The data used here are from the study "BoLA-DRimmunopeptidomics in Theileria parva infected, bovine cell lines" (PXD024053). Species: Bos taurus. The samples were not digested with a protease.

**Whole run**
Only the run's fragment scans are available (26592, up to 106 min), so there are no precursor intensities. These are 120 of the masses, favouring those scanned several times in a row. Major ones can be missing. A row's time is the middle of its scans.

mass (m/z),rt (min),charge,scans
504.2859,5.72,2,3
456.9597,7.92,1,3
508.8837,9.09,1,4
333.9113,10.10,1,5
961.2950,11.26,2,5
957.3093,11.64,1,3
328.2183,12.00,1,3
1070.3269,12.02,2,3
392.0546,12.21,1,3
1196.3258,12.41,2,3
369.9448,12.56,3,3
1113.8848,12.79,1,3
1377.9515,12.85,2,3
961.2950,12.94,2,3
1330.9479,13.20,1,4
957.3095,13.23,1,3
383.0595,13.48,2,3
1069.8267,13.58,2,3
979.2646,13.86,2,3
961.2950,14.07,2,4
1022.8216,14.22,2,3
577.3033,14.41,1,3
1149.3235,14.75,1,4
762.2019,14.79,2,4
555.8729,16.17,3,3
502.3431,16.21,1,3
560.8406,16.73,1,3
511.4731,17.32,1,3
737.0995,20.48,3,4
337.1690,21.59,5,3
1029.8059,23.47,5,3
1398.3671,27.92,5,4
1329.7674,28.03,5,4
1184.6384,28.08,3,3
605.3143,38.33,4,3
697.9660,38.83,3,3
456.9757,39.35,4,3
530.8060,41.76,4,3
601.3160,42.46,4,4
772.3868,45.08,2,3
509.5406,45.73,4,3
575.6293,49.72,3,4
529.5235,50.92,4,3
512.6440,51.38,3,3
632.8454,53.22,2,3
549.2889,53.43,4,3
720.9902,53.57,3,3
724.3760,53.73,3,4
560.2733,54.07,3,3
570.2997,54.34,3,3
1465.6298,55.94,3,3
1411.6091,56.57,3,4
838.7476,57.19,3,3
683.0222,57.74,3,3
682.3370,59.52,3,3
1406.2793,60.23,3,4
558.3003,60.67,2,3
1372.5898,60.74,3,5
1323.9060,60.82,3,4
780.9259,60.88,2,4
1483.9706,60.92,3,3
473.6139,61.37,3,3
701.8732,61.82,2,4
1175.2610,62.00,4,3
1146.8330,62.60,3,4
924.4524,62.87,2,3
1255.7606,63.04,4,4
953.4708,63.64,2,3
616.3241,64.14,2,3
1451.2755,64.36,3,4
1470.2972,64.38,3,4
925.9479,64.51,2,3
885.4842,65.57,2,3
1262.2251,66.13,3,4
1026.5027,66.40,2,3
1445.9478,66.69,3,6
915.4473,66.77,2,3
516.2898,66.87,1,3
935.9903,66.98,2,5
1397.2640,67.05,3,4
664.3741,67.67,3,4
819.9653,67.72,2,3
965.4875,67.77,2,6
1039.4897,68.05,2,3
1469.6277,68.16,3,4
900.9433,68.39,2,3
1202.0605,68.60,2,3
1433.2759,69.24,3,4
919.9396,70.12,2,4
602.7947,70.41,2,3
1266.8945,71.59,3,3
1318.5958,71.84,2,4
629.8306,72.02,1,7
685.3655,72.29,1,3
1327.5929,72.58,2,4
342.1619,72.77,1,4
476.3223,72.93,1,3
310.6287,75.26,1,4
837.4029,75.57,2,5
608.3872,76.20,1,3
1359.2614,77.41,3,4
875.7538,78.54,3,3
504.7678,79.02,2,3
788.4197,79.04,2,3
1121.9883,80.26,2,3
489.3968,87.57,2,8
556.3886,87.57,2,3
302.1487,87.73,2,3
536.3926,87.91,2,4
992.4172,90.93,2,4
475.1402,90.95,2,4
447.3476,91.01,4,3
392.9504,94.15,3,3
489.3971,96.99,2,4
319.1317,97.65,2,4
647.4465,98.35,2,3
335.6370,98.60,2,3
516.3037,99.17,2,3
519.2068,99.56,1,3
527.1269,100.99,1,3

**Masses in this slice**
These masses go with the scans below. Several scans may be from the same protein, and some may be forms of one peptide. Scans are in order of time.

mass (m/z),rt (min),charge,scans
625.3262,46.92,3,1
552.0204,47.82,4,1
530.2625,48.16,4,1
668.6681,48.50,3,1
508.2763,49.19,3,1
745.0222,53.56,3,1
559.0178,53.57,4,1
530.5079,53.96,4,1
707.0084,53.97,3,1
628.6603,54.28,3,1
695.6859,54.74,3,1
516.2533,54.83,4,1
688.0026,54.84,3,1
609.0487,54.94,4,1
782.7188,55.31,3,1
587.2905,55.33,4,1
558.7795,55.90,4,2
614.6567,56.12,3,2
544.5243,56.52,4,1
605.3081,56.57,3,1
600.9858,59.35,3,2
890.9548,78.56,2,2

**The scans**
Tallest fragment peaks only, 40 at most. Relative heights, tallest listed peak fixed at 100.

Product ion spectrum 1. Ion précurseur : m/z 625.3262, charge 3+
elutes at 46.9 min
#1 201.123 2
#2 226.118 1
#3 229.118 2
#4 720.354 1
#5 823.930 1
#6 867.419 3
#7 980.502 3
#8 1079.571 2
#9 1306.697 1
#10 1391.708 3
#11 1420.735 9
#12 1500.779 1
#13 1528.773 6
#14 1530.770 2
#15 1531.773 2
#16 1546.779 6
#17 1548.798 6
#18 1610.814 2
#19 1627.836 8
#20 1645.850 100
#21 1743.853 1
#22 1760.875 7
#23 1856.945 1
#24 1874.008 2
What each peak is:
- 720.354: y6+
- 867.419: y7+
- 980.502: y8+
- 1079.571: y9+
- 1306.697: y11+
- 1420.735: y12+
- 1548.798: y13+
- 1645.850: y14+
- 1760.875: y15+
- 229.118: b2+
- 1531.773: y13-NH3+
- 1627.836: y14-H2O+
- 1743.853: y15-NH3+
- 201.123: a2+
- 226.118: internal PQ
Call: LDPQNNLVIFHRGDHV
P(correct): 0.99
Other possibilities: n/a
From: Peptidyl-glycine alpha-amidating monooxygenase (PAM, P10731)

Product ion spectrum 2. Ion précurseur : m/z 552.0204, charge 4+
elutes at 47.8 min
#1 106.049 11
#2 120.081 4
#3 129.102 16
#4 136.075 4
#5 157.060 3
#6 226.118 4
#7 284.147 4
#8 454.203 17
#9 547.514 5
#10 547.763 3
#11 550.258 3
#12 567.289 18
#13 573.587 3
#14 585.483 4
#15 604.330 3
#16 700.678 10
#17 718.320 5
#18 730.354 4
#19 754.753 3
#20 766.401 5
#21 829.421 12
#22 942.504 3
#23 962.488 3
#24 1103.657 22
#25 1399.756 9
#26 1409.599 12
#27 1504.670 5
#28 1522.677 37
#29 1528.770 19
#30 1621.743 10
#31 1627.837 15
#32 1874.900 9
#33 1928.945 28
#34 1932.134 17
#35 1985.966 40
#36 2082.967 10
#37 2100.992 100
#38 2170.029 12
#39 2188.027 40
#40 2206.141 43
What each peak is:
- 106.049: y1+
- 226.118: b2+
- 454.203: b4+
- 567.289: b5+
- 1528.770: b13+
- 1627.837: b14+
- 1928.945: b16+
- 1985.966: b17+
- 700.678: b18+++
- 1409.599: y12-NH3+
- 1522.677: y13-NH3+
- 1621.743: y14-NH3+
- 550.258: b5-NH3+
- 2082.967: b18-NH3+
- 547.514: prec-H2O++++
- 547.763: prec-NH3++++
- 120.081: imm. F
Call: PQNNLVIFHRGDHVWDGNS
P(correct): 0.90
Other possibilities: n/a
From: Peptidyl-glycine alpha-amidating monooxygenase (PAM, P10731)

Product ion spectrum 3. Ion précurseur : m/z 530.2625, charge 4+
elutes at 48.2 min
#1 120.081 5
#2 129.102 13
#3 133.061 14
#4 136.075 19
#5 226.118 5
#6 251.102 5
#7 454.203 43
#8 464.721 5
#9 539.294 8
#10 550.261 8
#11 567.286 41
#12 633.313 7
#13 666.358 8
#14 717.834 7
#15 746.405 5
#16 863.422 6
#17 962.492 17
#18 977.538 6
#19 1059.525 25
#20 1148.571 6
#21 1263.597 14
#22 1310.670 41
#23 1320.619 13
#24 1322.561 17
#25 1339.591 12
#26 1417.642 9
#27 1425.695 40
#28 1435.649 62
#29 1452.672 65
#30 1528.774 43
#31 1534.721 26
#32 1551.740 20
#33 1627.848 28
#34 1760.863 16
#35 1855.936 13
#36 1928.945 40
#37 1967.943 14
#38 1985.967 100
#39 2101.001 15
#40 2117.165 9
Compared with scan 2, the neutral mass is about 87.03 Da lighter. The peaks in common include scan 2's b2+, b4+, b5+, b13+, b14+, b16+ and b17+.
What each peak is:
- 133.061: y1+
- 1339.591: y11+
- 1452.672: y12+
- 1551.740: y13+
- 226.118: b2+
- 454.203: b4+
- 567.286: b5+
- 666.358: b6+
- 1528.774: b13+
- 1627.848: b14+
- 1928.945: b16+
- 1985.967: b17+
- 1322.561: y11-NH3+
- 1435.649: y12-NH3+
- 717.834: y12-H2O++
- 1534.721: y13-NH3+
- 1760.863: y15-H2O+
- 550.261: b5-NH3+
- 1967.943: b17-H2O+
- 539.294: a5+
- 120.081: imm. F
Call: PQNNLVIFHRGDHVWDGN
P(correct): 0.99
Other possibilities: n/a
From: Peptidyl-glycine alpha-amidating monooxygenase (PAM, P10731)

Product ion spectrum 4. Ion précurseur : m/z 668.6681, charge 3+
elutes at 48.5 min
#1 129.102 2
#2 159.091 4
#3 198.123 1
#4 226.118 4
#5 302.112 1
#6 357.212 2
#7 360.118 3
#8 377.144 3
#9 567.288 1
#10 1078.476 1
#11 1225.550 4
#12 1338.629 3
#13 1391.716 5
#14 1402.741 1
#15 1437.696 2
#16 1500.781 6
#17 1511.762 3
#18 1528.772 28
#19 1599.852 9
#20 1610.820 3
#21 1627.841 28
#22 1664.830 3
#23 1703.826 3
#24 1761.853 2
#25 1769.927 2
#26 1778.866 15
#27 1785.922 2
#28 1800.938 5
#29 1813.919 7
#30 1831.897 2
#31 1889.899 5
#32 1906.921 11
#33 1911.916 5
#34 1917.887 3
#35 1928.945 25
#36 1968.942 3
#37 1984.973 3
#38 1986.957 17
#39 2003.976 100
Relative to scan 3, this peptide measures about 114.04 Da lighter. The peaks in common include scan 3's b2+, b5+, b13+, b14+ and b16+. Shifted by that mass: that scan's y11+ to 1225.550 (y10+ here), y12+ to 1338.629 (y11+ here), y13+ to 1437.696 (y12+ here).
What each peak is:
- 377.144: y3+
- 1078.476: y9+
- 1225.550: y10+
- 1338.629: y11+
- 1437.696: y12+
- 1664.830: y14+
- 1778.866: y15+
- 1906.921: y16+
- 226.118: b2+
- 567.288: b5+
- 1391.716: b12+
- 1528.772: b13+
- 1627.841: b14+
- 1813.919: b15+
- 1928.945: b16+
- 1761.853: y15-NH3+
- 1889.899: y16-NH3+
- 1610.820: b14-NH3+
- 1911.916: b16-NH3+
- 198.123: a2+
- 1500.781: a13+
- 1599.852: a14+
- 1785.922: a15+
- 2003.976: prec+
- 302.112: internal WD
- 159.091: imm. W
Call: PQNNLVIFHRGDHVWDG
P(correct): 0.99
Other possibilities: n/a
From: Peptidyl-glycine alpha-amidating monooxygenase (PAM, P10731)

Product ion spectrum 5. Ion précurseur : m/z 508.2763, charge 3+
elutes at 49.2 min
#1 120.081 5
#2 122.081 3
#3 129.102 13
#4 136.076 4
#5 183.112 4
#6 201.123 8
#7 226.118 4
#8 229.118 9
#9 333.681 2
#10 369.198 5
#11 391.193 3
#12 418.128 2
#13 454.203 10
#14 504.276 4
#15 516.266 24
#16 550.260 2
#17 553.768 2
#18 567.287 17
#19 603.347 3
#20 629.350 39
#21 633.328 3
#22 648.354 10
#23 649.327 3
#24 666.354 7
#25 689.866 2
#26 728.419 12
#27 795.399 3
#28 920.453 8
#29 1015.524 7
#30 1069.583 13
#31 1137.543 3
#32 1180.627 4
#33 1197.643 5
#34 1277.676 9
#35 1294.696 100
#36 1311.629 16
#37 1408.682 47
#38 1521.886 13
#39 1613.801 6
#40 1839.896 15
Relative to scan 1, this peptide measures about 351.15 Da lighter. Shared peaks include that scan's b2+. Moved by the same mass: scan 1's y6+ to 369.198 (y3+ here), y7+ to 516.266 (y4+ here), y8+ to 629.350 (y5+ here), y9+ to 728.419 (y6+ here), y12+ to 1069.583 (y9+ here).
What each peak is:
- 369.198: y3+
- 516.266: y4+
- 629.350: y5+
- 728.419: y6+
- 1069.583: y9+
- 1197.643: y10+
- 1294.696: y11+
- 229.118: b2+
- 795.399: b7+
- 1180.627: y10-NH3+
- 1277.676: y11-NH3+
- 550.260: b5-H2O+
- 201.123: a2+
- 226.118: internal PQ
- 454.203: internal PQNN
- 567.287: internal PQNNL
- 666.354: internal PQNNLV
- 120.081: imm. F
Call: LDPQNNLVIFHRG
P(correct): 0.99
Other possibilities: n/a
From: Peptidyl-glycine alpha-amidating monooxygenase (PAM, P10731)

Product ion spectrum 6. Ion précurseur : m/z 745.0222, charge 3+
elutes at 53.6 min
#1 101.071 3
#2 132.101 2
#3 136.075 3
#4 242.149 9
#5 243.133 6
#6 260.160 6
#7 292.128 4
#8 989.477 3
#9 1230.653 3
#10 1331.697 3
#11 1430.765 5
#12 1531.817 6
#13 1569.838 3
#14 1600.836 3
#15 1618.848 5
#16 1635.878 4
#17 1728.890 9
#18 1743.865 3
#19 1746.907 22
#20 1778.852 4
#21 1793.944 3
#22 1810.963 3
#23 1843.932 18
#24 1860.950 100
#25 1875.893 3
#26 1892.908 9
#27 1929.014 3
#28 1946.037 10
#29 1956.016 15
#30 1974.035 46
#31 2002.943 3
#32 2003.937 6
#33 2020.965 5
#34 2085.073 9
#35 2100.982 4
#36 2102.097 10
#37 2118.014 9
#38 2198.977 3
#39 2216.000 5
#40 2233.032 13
What each peak is:
- 1778.852: y15+
- 1892.908: y16+
- 2020.965: y17+
- 2118.014: y18+
- 2100.982: b18+
- 1875.893: y16-NH3+
- 2002.943: y17-H2O+
- 2003.937: y17-NH3+
- 2233.032: prec+
- 101.071: imm. Q
Call: DPQNNLVIFHRGDHVWDGN
P(correct): 0.90
Other possibilities: n/a
From: Peptidyl-glycine alpha-amidating monooxygenase (PAM, P10731)
Probably mixed in: YQQQGRLDKLTVTSQNLQL/3 at m/z 745.07, with y1+ 132.101, y2+ 260.160, b2+ 292.128, b8+ 989.477, b10+ 1230.653, b11+ 1331.697, b12+ 1430.765, b13+ 1531.817, b14+ 1618.848, b15+ 1746.907, b16+ 1860.950, b17+ 1974.035, b18+ 2102.097

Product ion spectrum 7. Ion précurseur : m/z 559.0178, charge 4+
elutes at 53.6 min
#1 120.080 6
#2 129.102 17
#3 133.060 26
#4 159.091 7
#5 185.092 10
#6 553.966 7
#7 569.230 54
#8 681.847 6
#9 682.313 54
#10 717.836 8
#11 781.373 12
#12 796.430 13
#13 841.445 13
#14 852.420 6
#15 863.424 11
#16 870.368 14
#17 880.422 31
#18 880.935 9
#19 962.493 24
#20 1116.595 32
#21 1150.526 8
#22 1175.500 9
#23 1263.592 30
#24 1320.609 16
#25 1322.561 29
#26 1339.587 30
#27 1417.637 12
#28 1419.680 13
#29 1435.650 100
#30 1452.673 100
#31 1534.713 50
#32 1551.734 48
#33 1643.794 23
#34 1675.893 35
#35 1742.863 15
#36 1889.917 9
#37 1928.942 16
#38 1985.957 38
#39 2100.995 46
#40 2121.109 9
Against scan 3, the neutral mass is about 115.02 Da heavier. Shared peaks include scan 3's y1+, y11+, y12+ and y13+. Moved by the same mass: scan 3's b4+ to 569.230 (b5+ here), b5+ to 682.313 (b6+ here), b6+ to 781.373 (b7+ here), b13+ to 1643.794 (b14+ here), b14+ to 1742.863 (b15+ here).
What each peak is:
- 133.060: y1+
- 1339.587: y11+
- 1452.673: y12+
- 1551.734: y13+
- 569.230: b5+
- 682.313: b6+
- 781.373: b7+
- 1643.794: b14+
- 1742.863: b15+
- 1928.942: b16+
- 2100.995: b18+
- 1175.500: y10-NH3+
- 1322.561: y11-NH3+
- 1435.650: y12-NH3+
- 717.836: y12-H2O++
- 1534.713: y13-NH3+
- 880.935: y15-H2O++
- 863.424: b15-NH3++
- 185.092: a2+
- 120.080: imm. F
- 159.091: imm. W
Call: DPQNNLVIFHRGDHVWDGN
P(correct): 0.90
Other possibilities: n/a
From: Peptidyl-glycine alpha-amidating monooxygenase (PAM, P10731)

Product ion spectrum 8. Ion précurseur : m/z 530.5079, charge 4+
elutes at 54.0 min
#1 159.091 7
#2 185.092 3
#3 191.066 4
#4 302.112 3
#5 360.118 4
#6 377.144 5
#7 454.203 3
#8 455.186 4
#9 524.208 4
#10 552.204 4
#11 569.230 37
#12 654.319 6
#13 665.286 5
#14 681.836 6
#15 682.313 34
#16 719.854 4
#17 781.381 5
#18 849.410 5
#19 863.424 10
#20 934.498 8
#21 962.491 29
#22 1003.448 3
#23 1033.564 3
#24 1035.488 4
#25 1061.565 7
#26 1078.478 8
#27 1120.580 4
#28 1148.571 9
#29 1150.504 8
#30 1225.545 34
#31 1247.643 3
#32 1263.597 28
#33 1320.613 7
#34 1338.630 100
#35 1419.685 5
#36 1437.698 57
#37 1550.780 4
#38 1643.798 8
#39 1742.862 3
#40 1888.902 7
Compared with scan 7, the neutral mass is about 114.04 Da lighter. Shared peaks include scan 7's b5+, b6+, b7+, b14+ and b15+. Shifted by that mass: that scan's y11+ to 1225.545 (y10+ here), y12+ to 1338.630 (y11+ here), y13+ to 1437.698 (y12+ here).
What each peak is:
- 191.066: y2+
- 377.144: y3+
- 1078.478: y9+
- 1225.545: y10+
- 1338.630: y11+
- 1437.698: y12+
- 1550.780: y13+
- 455.186: b4+
- 569.230: b5+
- 682.313: b6+
- 781.381: b7+
- 1643.798: b14+
- 1742.862: b15+
- 1320.613: y11-H2O+
- 1419.685: y12-H2O+
- 1888.902: y16-H2O+
- 552.204: b5-NH3+
- 665.286: b6-NH3+
- 863.424: b15-NH3++
- 185.092: a2+
- 654.319: a6+
- 302.112: internal WD
- 454.203: internal PQNN
- 159.091: imm. W
Call: DPQNNLVIFHRGDHVWDG
P(correct): 0.99
Other possibilities: n/a
From: Peptidyl-glycine alpha-amidating monooxygenase (PAM, P10731)

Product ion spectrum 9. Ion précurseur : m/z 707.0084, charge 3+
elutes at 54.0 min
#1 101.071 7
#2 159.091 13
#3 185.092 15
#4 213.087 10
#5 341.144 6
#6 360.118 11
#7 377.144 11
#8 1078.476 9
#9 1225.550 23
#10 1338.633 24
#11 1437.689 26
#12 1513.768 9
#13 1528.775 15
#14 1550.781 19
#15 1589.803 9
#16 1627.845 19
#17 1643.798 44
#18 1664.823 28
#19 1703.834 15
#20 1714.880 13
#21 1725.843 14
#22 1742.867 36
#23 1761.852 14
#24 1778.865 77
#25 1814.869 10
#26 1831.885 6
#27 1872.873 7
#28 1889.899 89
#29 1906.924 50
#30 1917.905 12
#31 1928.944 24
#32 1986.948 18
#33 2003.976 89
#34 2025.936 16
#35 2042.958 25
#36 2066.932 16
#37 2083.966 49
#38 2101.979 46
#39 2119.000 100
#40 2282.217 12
Same neutral mass as scan 8, in a different charge state and at about the same time. The peaks in common include scan 8's b14+, b15+, y3+, y9+, y10+, y11+, y12+ and y13+.
What each peak is:
- 377.144: y3+
- 1078.476: y9+
- 1225.550: y10+
- 1338.633: y11+
- 1437.689: y12+
- 1550.781: y13+
- 1664.823: y14+
- 1778.865: y15+
- 1906.924: y16+
- 2003.976: y17+
- 213.087: b2+
- 341.144: b3+
- 1643.798: b14+
- 1742.867: b15+
- 1928.944: b16+
- 1761.852: y15-NH3+
- 1889.899: y16-NH3+
- 1986.948: y17-NH3+
- 1725.843: b15-NH3+
- 185.092: a2+
- 1714.880: a15+
- 2119.000: prec+
- 101.071: imm. Q
- 159.091: imm. W
Call: DPQNNLVIFHRGDHVWDG
P(correct): 0.99
Other possibilities: n/a
From: Peptidyl-glycine alpha-amidating monooxygenase (PAM, P10731)

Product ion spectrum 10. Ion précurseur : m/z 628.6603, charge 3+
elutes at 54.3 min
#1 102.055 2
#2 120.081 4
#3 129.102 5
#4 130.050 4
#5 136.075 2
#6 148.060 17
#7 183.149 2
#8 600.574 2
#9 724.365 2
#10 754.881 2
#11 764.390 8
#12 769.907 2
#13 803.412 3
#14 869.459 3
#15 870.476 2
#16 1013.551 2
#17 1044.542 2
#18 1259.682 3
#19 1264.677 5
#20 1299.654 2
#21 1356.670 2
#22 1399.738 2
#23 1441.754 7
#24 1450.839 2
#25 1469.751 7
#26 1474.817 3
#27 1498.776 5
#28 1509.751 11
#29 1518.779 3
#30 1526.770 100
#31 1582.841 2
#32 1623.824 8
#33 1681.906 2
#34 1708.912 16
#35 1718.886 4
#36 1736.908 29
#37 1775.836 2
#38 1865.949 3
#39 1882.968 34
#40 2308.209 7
What each peak is:
- 148.060: y1+
- 1259.682: y11+
- 724.365: b6+
- 1299.654: b10+
- 1356.670: b11+
- 1469.751: b12+
- 1526.770: b13+
- 1623.824: b14+
- 1736.908: b15+
- 130.050: y1-H2O+
- 1509.751: b13-NH3+
- 754.881: b13-H2O++
- 803.412: b14-H2O++
- 1718.886: b15-H2O+
- 1441.754: a12+
- 1498.776: a13+
- 1708.912: a15+
- 102.055: imm. E
- 120.081: imm. F
- 136.075: imm. Y
Call: FDSKFVYQQRGLGPIE
P(correct): 0.99
Other possibilities: n/a
From: Peptidyl-glycine alpha-amidating monooxygenase (PAM, P10731)

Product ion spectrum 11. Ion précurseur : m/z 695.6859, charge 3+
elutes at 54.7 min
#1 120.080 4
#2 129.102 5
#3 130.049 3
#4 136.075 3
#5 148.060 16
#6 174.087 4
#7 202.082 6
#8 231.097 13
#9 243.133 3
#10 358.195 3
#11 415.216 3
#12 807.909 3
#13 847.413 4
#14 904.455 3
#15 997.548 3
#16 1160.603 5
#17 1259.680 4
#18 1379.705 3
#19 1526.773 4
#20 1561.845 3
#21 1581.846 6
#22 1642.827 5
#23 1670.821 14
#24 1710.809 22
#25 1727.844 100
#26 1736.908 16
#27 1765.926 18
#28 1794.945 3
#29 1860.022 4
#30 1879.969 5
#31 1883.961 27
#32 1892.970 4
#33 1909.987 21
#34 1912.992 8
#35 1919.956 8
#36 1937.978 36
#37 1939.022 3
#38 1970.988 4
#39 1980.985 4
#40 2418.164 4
Compared with scan 10, this peptide measures about 201.08 Da heavier. Recurring here: that scan's y1+ and y11+. Shifted by that mass: scan 10's b12+ to 1670.821 (b14+ here), b13+ to 1727.844 (b15+ here), b15+ to 1937.978 (b17+ here).
What each peak is:
- 148.060: y1+
- 358.195: y3+
- 415.216: y4+
- 997.548: y9+
- 1160.603: y10+
- 1259.680: y11+
- 1883.961: y16+
- 1970.988: y17+
- 202.082: b2+
- 1670.821: b14+
- 1727.844: b15+
- 1937.978: b17+
- 130.049: y1-H2O+
- 243.133: y2-H2O+
- 1710.809: b15-NH3+
- 1919.956: b17-H2O+
- 174.087: a2+
- 1642.827: a14+
- 1909.987: a17+
- 120.080: imm. F
- 136.075: imm. Y
Call: NSFDSKFVYQQRGLGPIE
P(correct): 0.99
Other possibilities: n/a
From: Peptidyl-glycine alpha-amidating monooxygenase (PAM, P10731)

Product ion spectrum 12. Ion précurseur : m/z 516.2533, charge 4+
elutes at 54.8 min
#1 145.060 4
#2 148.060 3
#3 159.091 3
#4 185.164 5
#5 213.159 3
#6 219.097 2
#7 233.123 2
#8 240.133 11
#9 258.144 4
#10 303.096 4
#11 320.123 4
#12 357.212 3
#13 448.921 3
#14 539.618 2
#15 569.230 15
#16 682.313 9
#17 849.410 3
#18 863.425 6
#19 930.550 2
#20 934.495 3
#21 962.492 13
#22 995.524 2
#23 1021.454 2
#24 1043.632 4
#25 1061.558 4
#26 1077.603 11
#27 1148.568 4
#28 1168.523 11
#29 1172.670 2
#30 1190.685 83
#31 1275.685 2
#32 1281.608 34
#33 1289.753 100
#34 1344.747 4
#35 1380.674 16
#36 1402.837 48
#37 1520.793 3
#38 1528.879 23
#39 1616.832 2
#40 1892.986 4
Compared with scan 8, the neutral mass is about 57.02 Da lighter. The peaks in common include scan 8's b5+ and b6+. Shifted by that mass: that scan's y3+ to 320.123 (y2+ here), y9+ to 1021.454 (y8+ here), y10+ to 1168.523 (y9+ here), y11+ to 1281.608 (y10+ here), y12+ to 1380.674 (y11+ here).
What each peak is:
- 320.123: y2+
- 1021.454: y8+
- 1168.523: y9+
- 1281.608: y10+
- 1380.674: y11+
- 569.230: b5+
- 682.313: b6+
- 863.425: b15-NH3++
- 159.091: imm. W
Call: DPQNNLVIFHRGDHVWD
P(correct): 0.90
Other possibilities: n/a
From: Peptidyl-glycine alpha-amidating monooxygenase (PAM, P10731)
Probably mixed in: GSLVIVRAGKISFAE/3 at m/z 516.30, with b2+ 145.060, y1+ 148.060, y2+ 219.097, b3+ 258.144, b4+ 357.212, y10+ 1077.603, y11+ 1190.685, y12+ 1289.753, y13+ 1402.837

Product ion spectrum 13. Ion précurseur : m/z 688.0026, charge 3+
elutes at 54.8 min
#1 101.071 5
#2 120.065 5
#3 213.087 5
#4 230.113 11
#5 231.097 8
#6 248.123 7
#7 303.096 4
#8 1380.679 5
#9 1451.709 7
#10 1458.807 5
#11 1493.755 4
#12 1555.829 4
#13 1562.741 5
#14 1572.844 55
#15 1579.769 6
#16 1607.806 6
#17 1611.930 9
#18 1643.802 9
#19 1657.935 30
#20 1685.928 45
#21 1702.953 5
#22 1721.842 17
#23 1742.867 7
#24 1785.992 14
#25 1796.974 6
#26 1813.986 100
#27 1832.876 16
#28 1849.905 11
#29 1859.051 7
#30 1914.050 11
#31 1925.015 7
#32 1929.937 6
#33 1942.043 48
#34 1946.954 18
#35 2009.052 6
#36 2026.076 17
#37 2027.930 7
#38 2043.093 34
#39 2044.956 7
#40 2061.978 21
Compared with scan 8, this peptide measures about 57.02 Da lighter. The peaks in common include scan 8's b14+ and b15+. Shifted by that mass: that scan's y12+ to 1380.679 (y11+ here), y13+ to 1493.755 (y12+ here).
What each peak is:
- 1380.679: y11+
- 1493.755: y12+
- 1607.806: y13+
- 1721.842: y14+
- 1849.905: y15+
- 1946.954: y16+
- 213.087: b2+
- 1643.802: b14+
- 1742.867: b15+
- 1832.876: y15-NH3+
- 1929.937: y16-NH3+
- 2061.978: prec+
- 101.071: imm. Q
Call: DPQNNLVIFHRGDHVWD
P(correct): 0.99
Other possibilities: n/a
From: Peptidyl-glycine alpha-amidating monooxygenase (PAM, P10731)
Probably mixed in: SDSVTIFRSRPVINIQQT/3 at m/z 687.71, with y1+ 120.065, y2+ 248.123, b13+ 1458.807, b14+ 1572.844, b15+ 1685.928, b16+ 1813.986, y16+ 1859.051, b17+ 1942.043

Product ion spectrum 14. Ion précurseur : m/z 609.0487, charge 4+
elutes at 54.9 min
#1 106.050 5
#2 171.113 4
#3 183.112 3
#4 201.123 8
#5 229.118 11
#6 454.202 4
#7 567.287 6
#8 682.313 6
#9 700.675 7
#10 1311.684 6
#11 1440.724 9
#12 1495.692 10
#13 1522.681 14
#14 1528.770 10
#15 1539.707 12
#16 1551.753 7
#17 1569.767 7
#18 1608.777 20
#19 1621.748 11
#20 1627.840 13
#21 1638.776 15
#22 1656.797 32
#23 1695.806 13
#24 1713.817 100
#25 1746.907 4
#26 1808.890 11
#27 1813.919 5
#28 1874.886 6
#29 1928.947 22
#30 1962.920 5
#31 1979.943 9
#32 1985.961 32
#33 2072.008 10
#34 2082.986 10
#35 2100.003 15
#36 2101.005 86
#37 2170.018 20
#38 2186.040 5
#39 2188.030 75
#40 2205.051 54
Compared with scan 1, this peptide measures about 559.21 Da heavier. The peaks in common include scan 1's b2+. Shifted by that mass: scan 1's y8+ to 1539.707 (y13+ here), y9+ to 1638.776 (y14+ here), y12+ to 1979.943 (y17+ here), y14+ to 2205.051 (y19+ here).
What each peak is:
- 106.050: y1+
- 1539.707: y13+
- 1638.776: y14+
- 1979.943: y17+
- 2205.051: y19+
- 229.118: b2+
- 682.313: b6+
- 1522.681: y13-NH3+
- 1621.748: y14-NH3+
- 1962.920: y17-NH3+
- 2188.030: y19-NH3+
- 201.123: a2+
- 454.202: internal PQNN
- 567.287: internal PQNNL
Call: LDPQNNLVIFHRGDHVWDGNS
P(correct): 0.90
Other possibilities: n/a
From: Peptidyl-glycine alpha-amidating monooxygenase (PAM, P10731)

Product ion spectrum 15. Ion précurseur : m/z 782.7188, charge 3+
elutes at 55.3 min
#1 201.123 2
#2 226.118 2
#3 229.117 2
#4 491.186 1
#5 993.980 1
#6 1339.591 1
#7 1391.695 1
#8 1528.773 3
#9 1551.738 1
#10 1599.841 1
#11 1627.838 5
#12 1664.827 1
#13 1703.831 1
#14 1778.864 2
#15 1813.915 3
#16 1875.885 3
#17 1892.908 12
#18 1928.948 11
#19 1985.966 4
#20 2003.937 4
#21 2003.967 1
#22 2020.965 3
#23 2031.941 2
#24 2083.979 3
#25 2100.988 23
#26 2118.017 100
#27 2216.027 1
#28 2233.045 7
Compared with scan 14, this peptide measures about 87.03 Da lighter. Recurring here: scan 14's b2+. Moved by the same mass: scan 14's y14+ to 1551.738 (y13+ here), y17+ to 1892.908 (y16+ here), y19+ to 2118.017 (y18+ here).
What each peak is:
- 491.186: y4+
- 1339.591: y11+
- 1551.738: y13+
- 1664.827: y14+
- 1778.864: y15+
- 1892.908: y16+
- 2020.965: y17+
- 2118.017: y18+
- 2233.045: y19+
- 229.117: b2+
- 1875.885: y16-NH3+
- 2003.937: y17-NH3+
- 2100.988: y18-NH3+
- 2216.027: y19-NH3+
- 201.123: a2+
- 226.118: internal PQ
Call: LDPQNNLVIFHRGDHVWDGN
P(correct): 0.90
Other possibilities: n/a
From: Peptidyl-glycine alpha-amidating monooxygenase (PAM, P10731)

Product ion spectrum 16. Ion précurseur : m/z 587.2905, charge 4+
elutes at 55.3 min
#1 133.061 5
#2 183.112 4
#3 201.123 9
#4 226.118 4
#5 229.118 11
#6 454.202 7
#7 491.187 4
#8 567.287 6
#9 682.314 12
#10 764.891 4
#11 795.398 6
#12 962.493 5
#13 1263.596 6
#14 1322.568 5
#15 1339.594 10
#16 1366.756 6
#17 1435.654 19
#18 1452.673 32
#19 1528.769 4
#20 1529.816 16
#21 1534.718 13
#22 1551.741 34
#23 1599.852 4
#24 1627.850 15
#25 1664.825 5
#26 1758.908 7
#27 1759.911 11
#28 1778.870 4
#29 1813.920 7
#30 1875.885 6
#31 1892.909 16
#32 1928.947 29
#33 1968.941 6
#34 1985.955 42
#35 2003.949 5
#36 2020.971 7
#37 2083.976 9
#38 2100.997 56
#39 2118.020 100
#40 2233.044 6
The same neutral mass as scan 15, in a different charge state and at about the same time. The peaks in common include that scan's y11+, y13+, y14+, y15+, y16+, y17+, y18+ and y19+.
What each peak is:
- 133.061: y1+
- 491.187: y4+
- 1339.594: y11+
- 1452.673: y12+
- 1551.741: y13+
- 1664.825: y14+
- 1778.870: y15+
- 1892.909: y16+
- 2020.971: y17+
- 2118.020: y18+
- 2233.044: y19+
- 229.118: b2+
- 682.314: b6+
- 795.398: b7+
- 1322.568: y11-NH3+
- 1435.654: y12-NH3+
- 1534.718: y13-NH3+
- 1875.885: y16-NH3+
- 2003.949: y17-NH3+
- 2100.997: y18-NH3+
- 201.123: a2+
- 226.118: internal PQ
- 454.202: internal PQNN
- 567.287: internal PQNNL
Call: LDPQNNLVIFHRGDHVWDGN
P(correct): 0.99
Other possibilities: n/a
From: Peptidyl-glycine alpha-amidating monooxygenase (PAM, P10731)

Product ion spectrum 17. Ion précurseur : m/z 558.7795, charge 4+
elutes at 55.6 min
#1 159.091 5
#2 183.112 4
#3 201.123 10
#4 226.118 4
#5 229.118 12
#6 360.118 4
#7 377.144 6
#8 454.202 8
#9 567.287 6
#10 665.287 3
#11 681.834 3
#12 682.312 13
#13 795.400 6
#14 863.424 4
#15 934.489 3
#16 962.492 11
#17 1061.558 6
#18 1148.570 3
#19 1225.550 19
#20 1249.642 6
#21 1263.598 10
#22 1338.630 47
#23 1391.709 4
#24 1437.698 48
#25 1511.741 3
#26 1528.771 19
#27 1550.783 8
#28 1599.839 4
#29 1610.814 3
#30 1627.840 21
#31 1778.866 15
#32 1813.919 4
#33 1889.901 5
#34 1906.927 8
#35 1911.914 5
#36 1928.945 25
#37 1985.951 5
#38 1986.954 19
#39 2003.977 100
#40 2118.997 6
Compared with scan 9, this peptide measures about 113.09 Da heavier. The peaks in common include that scan's y3+, y10+, y11+, y12+, y13+, y15+, y16+ and y17+.
What each peak is:
- 377.144: y3+
- 1225.550: y10+
- 1338.630: y11+
- 1437.698: y12+
- 1550.783: y13+
- 1778.866: y15+
- 1906.927: y16+
- 2003.977: y17+
- 2118.997: y18+
- 229.118: b2+
- 682.312: b6+
- 795.400: b7+
- 1889.901: y16-NH3+
- 1985.951: y17-H2O+
- 1986.954: y17-NH3+
- 665.287: b6-NH3+
- 201.123: a2+
- 226.118: internal PQ
- 454.202: internal PQNN
- 567.287: internal PQNNL
- 159.091: imm. W
Call: LDPQNNLVIFHRGDHVWDG
P(correct): 0.99
Other possibilities: n/a
From: Peptidyl-glycine alpha-amidating monooxygenase (PAM, P10731)

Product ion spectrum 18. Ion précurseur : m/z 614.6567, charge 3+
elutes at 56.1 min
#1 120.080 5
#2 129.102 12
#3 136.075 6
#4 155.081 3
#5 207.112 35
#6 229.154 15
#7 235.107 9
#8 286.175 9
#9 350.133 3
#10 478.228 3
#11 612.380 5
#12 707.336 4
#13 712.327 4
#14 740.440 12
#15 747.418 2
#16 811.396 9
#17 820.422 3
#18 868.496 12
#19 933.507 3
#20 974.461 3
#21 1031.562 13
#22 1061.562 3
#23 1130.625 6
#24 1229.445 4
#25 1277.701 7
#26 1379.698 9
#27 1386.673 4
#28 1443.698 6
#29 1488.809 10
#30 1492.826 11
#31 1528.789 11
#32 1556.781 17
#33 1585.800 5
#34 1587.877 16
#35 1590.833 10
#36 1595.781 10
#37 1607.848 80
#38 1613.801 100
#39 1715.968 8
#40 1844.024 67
What each peak is:
- 229.154: y2+
- 286.175: y3+
- 612.380: y6+
- 740.440: y7+
- 868.496: y8+
- 1031.562: y9+
- 1130.625: y10+
- 1277.701: y11+
- 1492.826: y13+
- 1607.848: y14+
- 235.107: b2+
- 350.133: b3+
- 712.327: b6+
- 811.396: b7+
- 974.461: b8+
- 1386.673: b11+
- 1443.698: b12+
- 1556.781: b13+
- 1613.801: b14+
- 1590.833: y14-NH3+
- 1595.781: b14-H2O+
- 207.112: a2+
- 1528.789: a13+
- 1585.800: a14+
- 155.081: internal GP
- 478.228: internal FDSK
- 120.080: imm. F
- 136.075: imm. Y
Call: SFDSKFVYQQRGLGPI
P(correct): 0.99
Other possibilities: n/a
From: Peptidyl-glycine alpha-amidating monooxygenase (PAM, P10731)
Probably mixed in: GAKVADKIQLISNMLDK/3 at m/z 615.35, with y6+ 707.336, y7+ 820.422, y8+ 933.507, y9+ 1061.562, y13+ 1488.809, y14+ 1587.877, y15+ 1715.968

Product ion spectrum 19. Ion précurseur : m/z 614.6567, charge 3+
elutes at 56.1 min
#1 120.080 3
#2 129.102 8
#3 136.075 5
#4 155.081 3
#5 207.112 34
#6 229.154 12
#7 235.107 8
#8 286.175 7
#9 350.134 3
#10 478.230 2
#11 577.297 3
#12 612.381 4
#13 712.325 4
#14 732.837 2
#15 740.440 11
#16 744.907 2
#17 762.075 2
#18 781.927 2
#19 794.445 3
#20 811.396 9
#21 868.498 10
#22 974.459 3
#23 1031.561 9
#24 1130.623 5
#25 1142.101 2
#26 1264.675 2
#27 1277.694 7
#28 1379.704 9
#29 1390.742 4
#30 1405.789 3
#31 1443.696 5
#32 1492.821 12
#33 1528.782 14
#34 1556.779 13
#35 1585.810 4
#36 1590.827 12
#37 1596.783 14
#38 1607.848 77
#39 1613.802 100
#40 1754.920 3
Same precursor as scan 18 and at about the same time. The peaks in common include scan 18's y6+, y7+, y8+, y9+, y10+, y11+, y13+ and y14+.
What each peak is:
- 229.154: y2+
- 286.175: y3+
- 612.381: y6+
- 740.440: y7+
- 868.498: y8+
- 1031.561: y9+
- 1130.623: y10+
- 1277.694: y11+
- 1405.789: y12+
- 1492.821: y13+
- 1607.848: y14+
- 1754.920: y15+
- 235.107: b2+
- 350.134: b3+
- 712.325: b6+
- 811.396: b7+
- 974.459: b8+
- 1443.696: b12+
- 1556.779: b13+
- 1613.802: b14+
- 1590.827: y14-NH3+
- 1596.783: b14-NH3+
- 207.112: a2+
- 1528.782: a13+
- 1585.810: a14+
- 155.081: internal GP
- 478.230: internal FDSK
- 120.080: imm. F
- 136.075: imm. Y
Call: SFDSKFVYQQRGLGPI
P(correct): 0.99
Other possibilities: n/a
From: Peptidyl-glycine alpha-amidating monooxygenase (PAM, P10731)

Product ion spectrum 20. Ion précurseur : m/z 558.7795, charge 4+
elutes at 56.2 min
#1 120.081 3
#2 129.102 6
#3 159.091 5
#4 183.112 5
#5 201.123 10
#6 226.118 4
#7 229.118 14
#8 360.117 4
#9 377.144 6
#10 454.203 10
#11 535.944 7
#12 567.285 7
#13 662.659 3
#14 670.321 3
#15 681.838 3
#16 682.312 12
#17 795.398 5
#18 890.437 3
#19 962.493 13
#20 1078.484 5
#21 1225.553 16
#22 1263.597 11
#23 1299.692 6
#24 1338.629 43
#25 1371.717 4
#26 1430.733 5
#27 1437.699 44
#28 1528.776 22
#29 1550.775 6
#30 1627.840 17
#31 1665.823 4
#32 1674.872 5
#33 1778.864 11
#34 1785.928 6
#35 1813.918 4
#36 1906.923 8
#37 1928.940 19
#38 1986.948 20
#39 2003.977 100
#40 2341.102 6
The same precursor as scan 17. The peaks in common include scan 17's y3+, y10+, y11+, y12+, y13+, y15+, y16+ and y17+.
What each peak is:
- 377.144: y3+
- 1078.484: y9+
- 1225.553: y10+
- 1338.629: y11+
- 1437.699: y12+
- 1550.775: y13+
- 1778.864: y15+
- 1906.923: y16+
- 2003.977: y17+
- 229.118: b2+
- 682.312: b6+
- 795.398: b7+
- 1986.948: y17-NH3+
- 201.123: a2+
- 226.118: internal PQ
- 454.203: internal PQNN
- 567.285: internal PQNNL
- 120.081: imm. F
- 159.091: imm. W
Call: LDPQNNLVIFHRGDHVWDG
P(correct): 0.99
Other possibilities: n/a
From: Peptidyl-glycine alpha-amidating monooxygenase (PAM, P10731)

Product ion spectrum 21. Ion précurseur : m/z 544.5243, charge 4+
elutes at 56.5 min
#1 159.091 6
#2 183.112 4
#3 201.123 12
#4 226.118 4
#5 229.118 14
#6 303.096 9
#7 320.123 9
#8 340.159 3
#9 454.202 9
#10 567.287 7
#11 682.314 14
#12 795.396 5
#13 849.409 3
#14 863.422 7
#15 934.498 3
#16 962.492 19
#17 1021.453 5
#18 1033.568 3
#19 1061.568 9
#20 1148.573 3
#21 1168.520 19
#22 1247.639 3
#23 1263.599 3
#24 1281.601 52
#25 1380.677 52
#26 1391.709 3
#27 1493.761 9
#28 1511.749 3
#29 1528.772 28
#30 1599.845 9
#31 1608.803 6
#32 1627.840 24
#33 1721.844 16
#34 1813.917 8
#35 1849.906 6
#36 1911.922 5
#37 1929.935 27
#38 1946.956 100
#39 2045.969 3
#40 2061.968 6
Against scan 17, the neutral mass is about 57.02 Da lighter. The peaks in common include scan 17's b2+, b6+ and b7+. Shifted by that mass: scan 17's y3+ to 320.123 (y2+ here), y10+ to 1168.520 (y9+ here), y11+ to 1281.601 (y10+ here), y12+ to 1380.677 (y11+ here), y13+ to 1493.761 (y12+ here).
What each peak is:
- 320.123: y2+
- 1021.453: y8+
- 1168.520: y9+
- 1281.601: y10+
- 1380.677: y11+
- 1493.761: y12+
- 1721.844: y14+
- 1849.906: y15+
- 1946.956: y16+
- 2061.968: y17+
- 229.118: b2+
- 682.314: b6+
- 795.396: b7+
- 1263.599: y10-H2O+
- 1929.935: y16-NH3+
- 201.123: a2+
- 226.118: internal PQ
- 340.159: internal PQN
- 454.202: internal PQNN
- 567.287: internal PQNNL
- 159.091: imm. W
Call: LDPQNNLVIFHRGDHVWD
P(correct): 0.99
Other possibilities: n/a
From: Peptidyl-glycine alpha-amidating monooxygenase (PAM, P10731)

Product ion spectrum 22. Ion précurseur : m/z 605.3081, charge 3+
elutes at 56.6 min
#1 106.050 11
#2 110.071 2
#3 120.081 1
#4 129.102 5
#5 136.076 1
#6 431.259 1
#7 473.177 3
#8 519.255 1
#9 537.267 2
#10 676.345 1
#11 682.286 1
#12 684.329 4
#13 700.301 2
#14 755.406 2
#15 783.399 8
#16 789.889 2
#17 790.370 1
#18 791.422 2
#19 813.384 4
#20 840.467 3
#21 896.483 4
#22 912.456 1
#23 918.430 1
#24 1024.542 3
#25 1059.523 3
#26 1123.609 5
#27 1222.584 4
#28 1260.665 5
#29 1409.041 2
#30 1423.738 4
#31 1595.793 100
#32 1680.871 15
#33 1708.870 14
What each peak is:
- 106.050: y1+
- 790.370: y7+
- 918.430: y8+
- 537.267: b5+
- 684.329: b6+
- 783.399: b7+
- 896.483: b8+
- 1024.542: b9+
- 1123.609: b10+
- 1260.665: b11+
- 1423.738: b12+
- 1595.793: b14+
- 1708.870: b15+
- 519.255: b5-H2O+
- 789.889: b14-NH3++
- 755.406: a7+
- 1680.871: a15+
- 473.177: internal HYGD
- 110.071: imm. H
- 120.081: imm. F
- 136.076: imm. Y
Call: TGSKYFVLQVHYGDIS
P(correct): 0.99
Other possibilities: n/a
From: Peptidyl-glycine alpha-amidating monooxygenase (PAM, P10731)

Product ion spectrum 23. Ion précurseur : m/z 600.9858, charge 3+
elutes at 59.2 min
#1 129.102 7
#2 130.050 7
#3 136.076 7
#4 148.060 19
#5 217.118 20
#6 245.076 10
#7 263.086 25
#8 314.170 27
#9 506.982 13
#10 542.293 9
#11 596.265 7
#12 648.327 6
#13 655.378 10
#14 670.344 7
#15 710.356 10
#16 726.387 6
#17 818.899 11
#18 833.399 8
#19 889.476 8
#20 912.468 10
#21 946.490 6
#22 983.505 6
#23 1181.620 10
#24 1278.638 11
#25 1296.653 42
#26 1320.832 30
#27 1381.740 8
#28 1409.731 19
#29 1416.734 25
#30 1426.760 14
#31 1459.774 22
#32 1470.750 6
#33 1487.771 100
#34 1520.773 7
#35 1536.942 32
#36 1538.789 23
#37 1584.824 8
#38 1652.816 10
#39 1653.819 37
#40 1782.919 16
What each peak is:
- 217.118: y2+
- 314.170: y3+
- 726.387: y7+
- 912.468: y8+
- 983.505: y9+
- 542.293: b5+
- 655.378: b6+
- 889.476: b8+
- 1416.734: b12+
- 1487.771: b13+
- 1584.824: b14+
- 1470.750: b13-NH3+
- 1459.774: a13+
- 136.076: imm. Y
Call: DKANILYAWARNAPPT
P(correct): 0.99
Other possibilities: n/a
From: Peptidyl-glycine alpha-amidating monooxygenase (PAM, P10731)

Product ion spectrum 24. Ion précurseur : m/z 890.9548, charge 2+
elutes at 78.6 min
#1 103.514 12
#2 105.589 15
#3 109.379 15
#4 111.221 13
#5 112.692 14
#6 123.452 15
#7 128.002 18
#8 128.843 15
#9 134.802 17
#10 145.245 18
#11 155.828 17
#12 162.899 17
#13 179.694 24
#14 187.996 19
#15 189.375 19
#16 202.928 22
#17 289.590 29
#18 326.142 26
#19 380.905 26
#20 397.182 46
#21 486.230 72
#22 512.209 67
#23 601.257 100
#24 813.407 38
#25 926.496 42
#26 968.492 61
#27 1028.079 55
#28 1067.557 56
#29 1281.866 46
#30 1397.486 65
What each peak is:
- 486.230: y5+
- 601.257: y6+
- 813.407: y8+
- 926.496: y9+
- 968.492: b9+
- 1067.557: b10+
- 397.182: internal PNNA
Call: GPIEEDTILVIDPNNAA
P(correct): 0.90
Other possibilities: n/a
From: Peptidyl-glycine alpha-amidating monooxygenase (PAM, P10731)

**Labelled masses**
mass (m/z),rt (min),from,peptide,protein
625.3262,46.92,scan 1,LDPQNNLVIFHRGDHV,PAM
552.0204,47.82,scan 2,PQNNLVIFHRGDHVWDGNS,PAM
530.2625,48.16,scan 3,PQNNLVIFHRGDHVWDGN,PAM
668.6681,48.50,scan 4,PQNNLVIFHRGDHVWDG,PAM
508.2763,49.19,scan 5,LDPQNNLVIFHRG,PAM
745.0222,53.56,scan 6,DPQNNLVIFHRGDHVWDGN,PAM
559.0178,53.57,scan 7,DPQNNLVIFHRGDHVWDGN,PAM
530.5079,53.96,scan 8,DPQNNLVIFHRGDHVWDG,PAM
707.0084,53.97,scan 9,DPQNNLVIFHRGDHVWDG,PAM
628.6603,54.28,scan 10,FDSKFVYQQRGLGPIE,PAM
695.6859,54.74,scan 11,NSFDSKFVYQQRGLGPIE,PAM
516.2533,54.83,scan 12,DPQNNLVIFHRGDHVWD,PAM
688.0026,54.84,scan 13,DPQNNLVIFHRGDHVWD,PAM
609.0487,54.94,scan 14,LDPQNNLVIFHRGDHVWDGNS,PAM
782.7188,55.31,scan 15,LDPQNNLVIFHRGDHVWDGN,PAM
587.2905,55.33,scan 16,LDPQNNLVIFHRGDHVWDGN,PAM
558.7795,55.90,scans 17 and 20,LDPQNNLVIFHRGDHVWDG,PAM
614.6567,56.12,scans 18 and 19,SFDSKFVYQQRGLGPI,PAM
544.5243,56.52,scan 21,LDPQNNLVIFHRGDHVWD,PAM
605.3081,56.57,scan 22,TGSKYFVLQVHYGDIS,PAM
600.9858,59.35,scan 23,DKANILYAWARNAPPT,PAM
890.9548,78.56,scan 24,GPIEEDTILVIDPNNAA,PAM

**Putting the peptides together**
- Scans 1, 2, 3, 4, 5, 6, 7, 8, 9, 10, 11, 12, 13, 14, 15, 16, 17, 18, 19, 20, 21, 22, 23 and 24: 18 peptides of Peptidyl-glycine alpha-amidating monooxygenase (PAM, P10731). These scans cover residues 128-143, 157-172 and 519-568 of its 972 residues.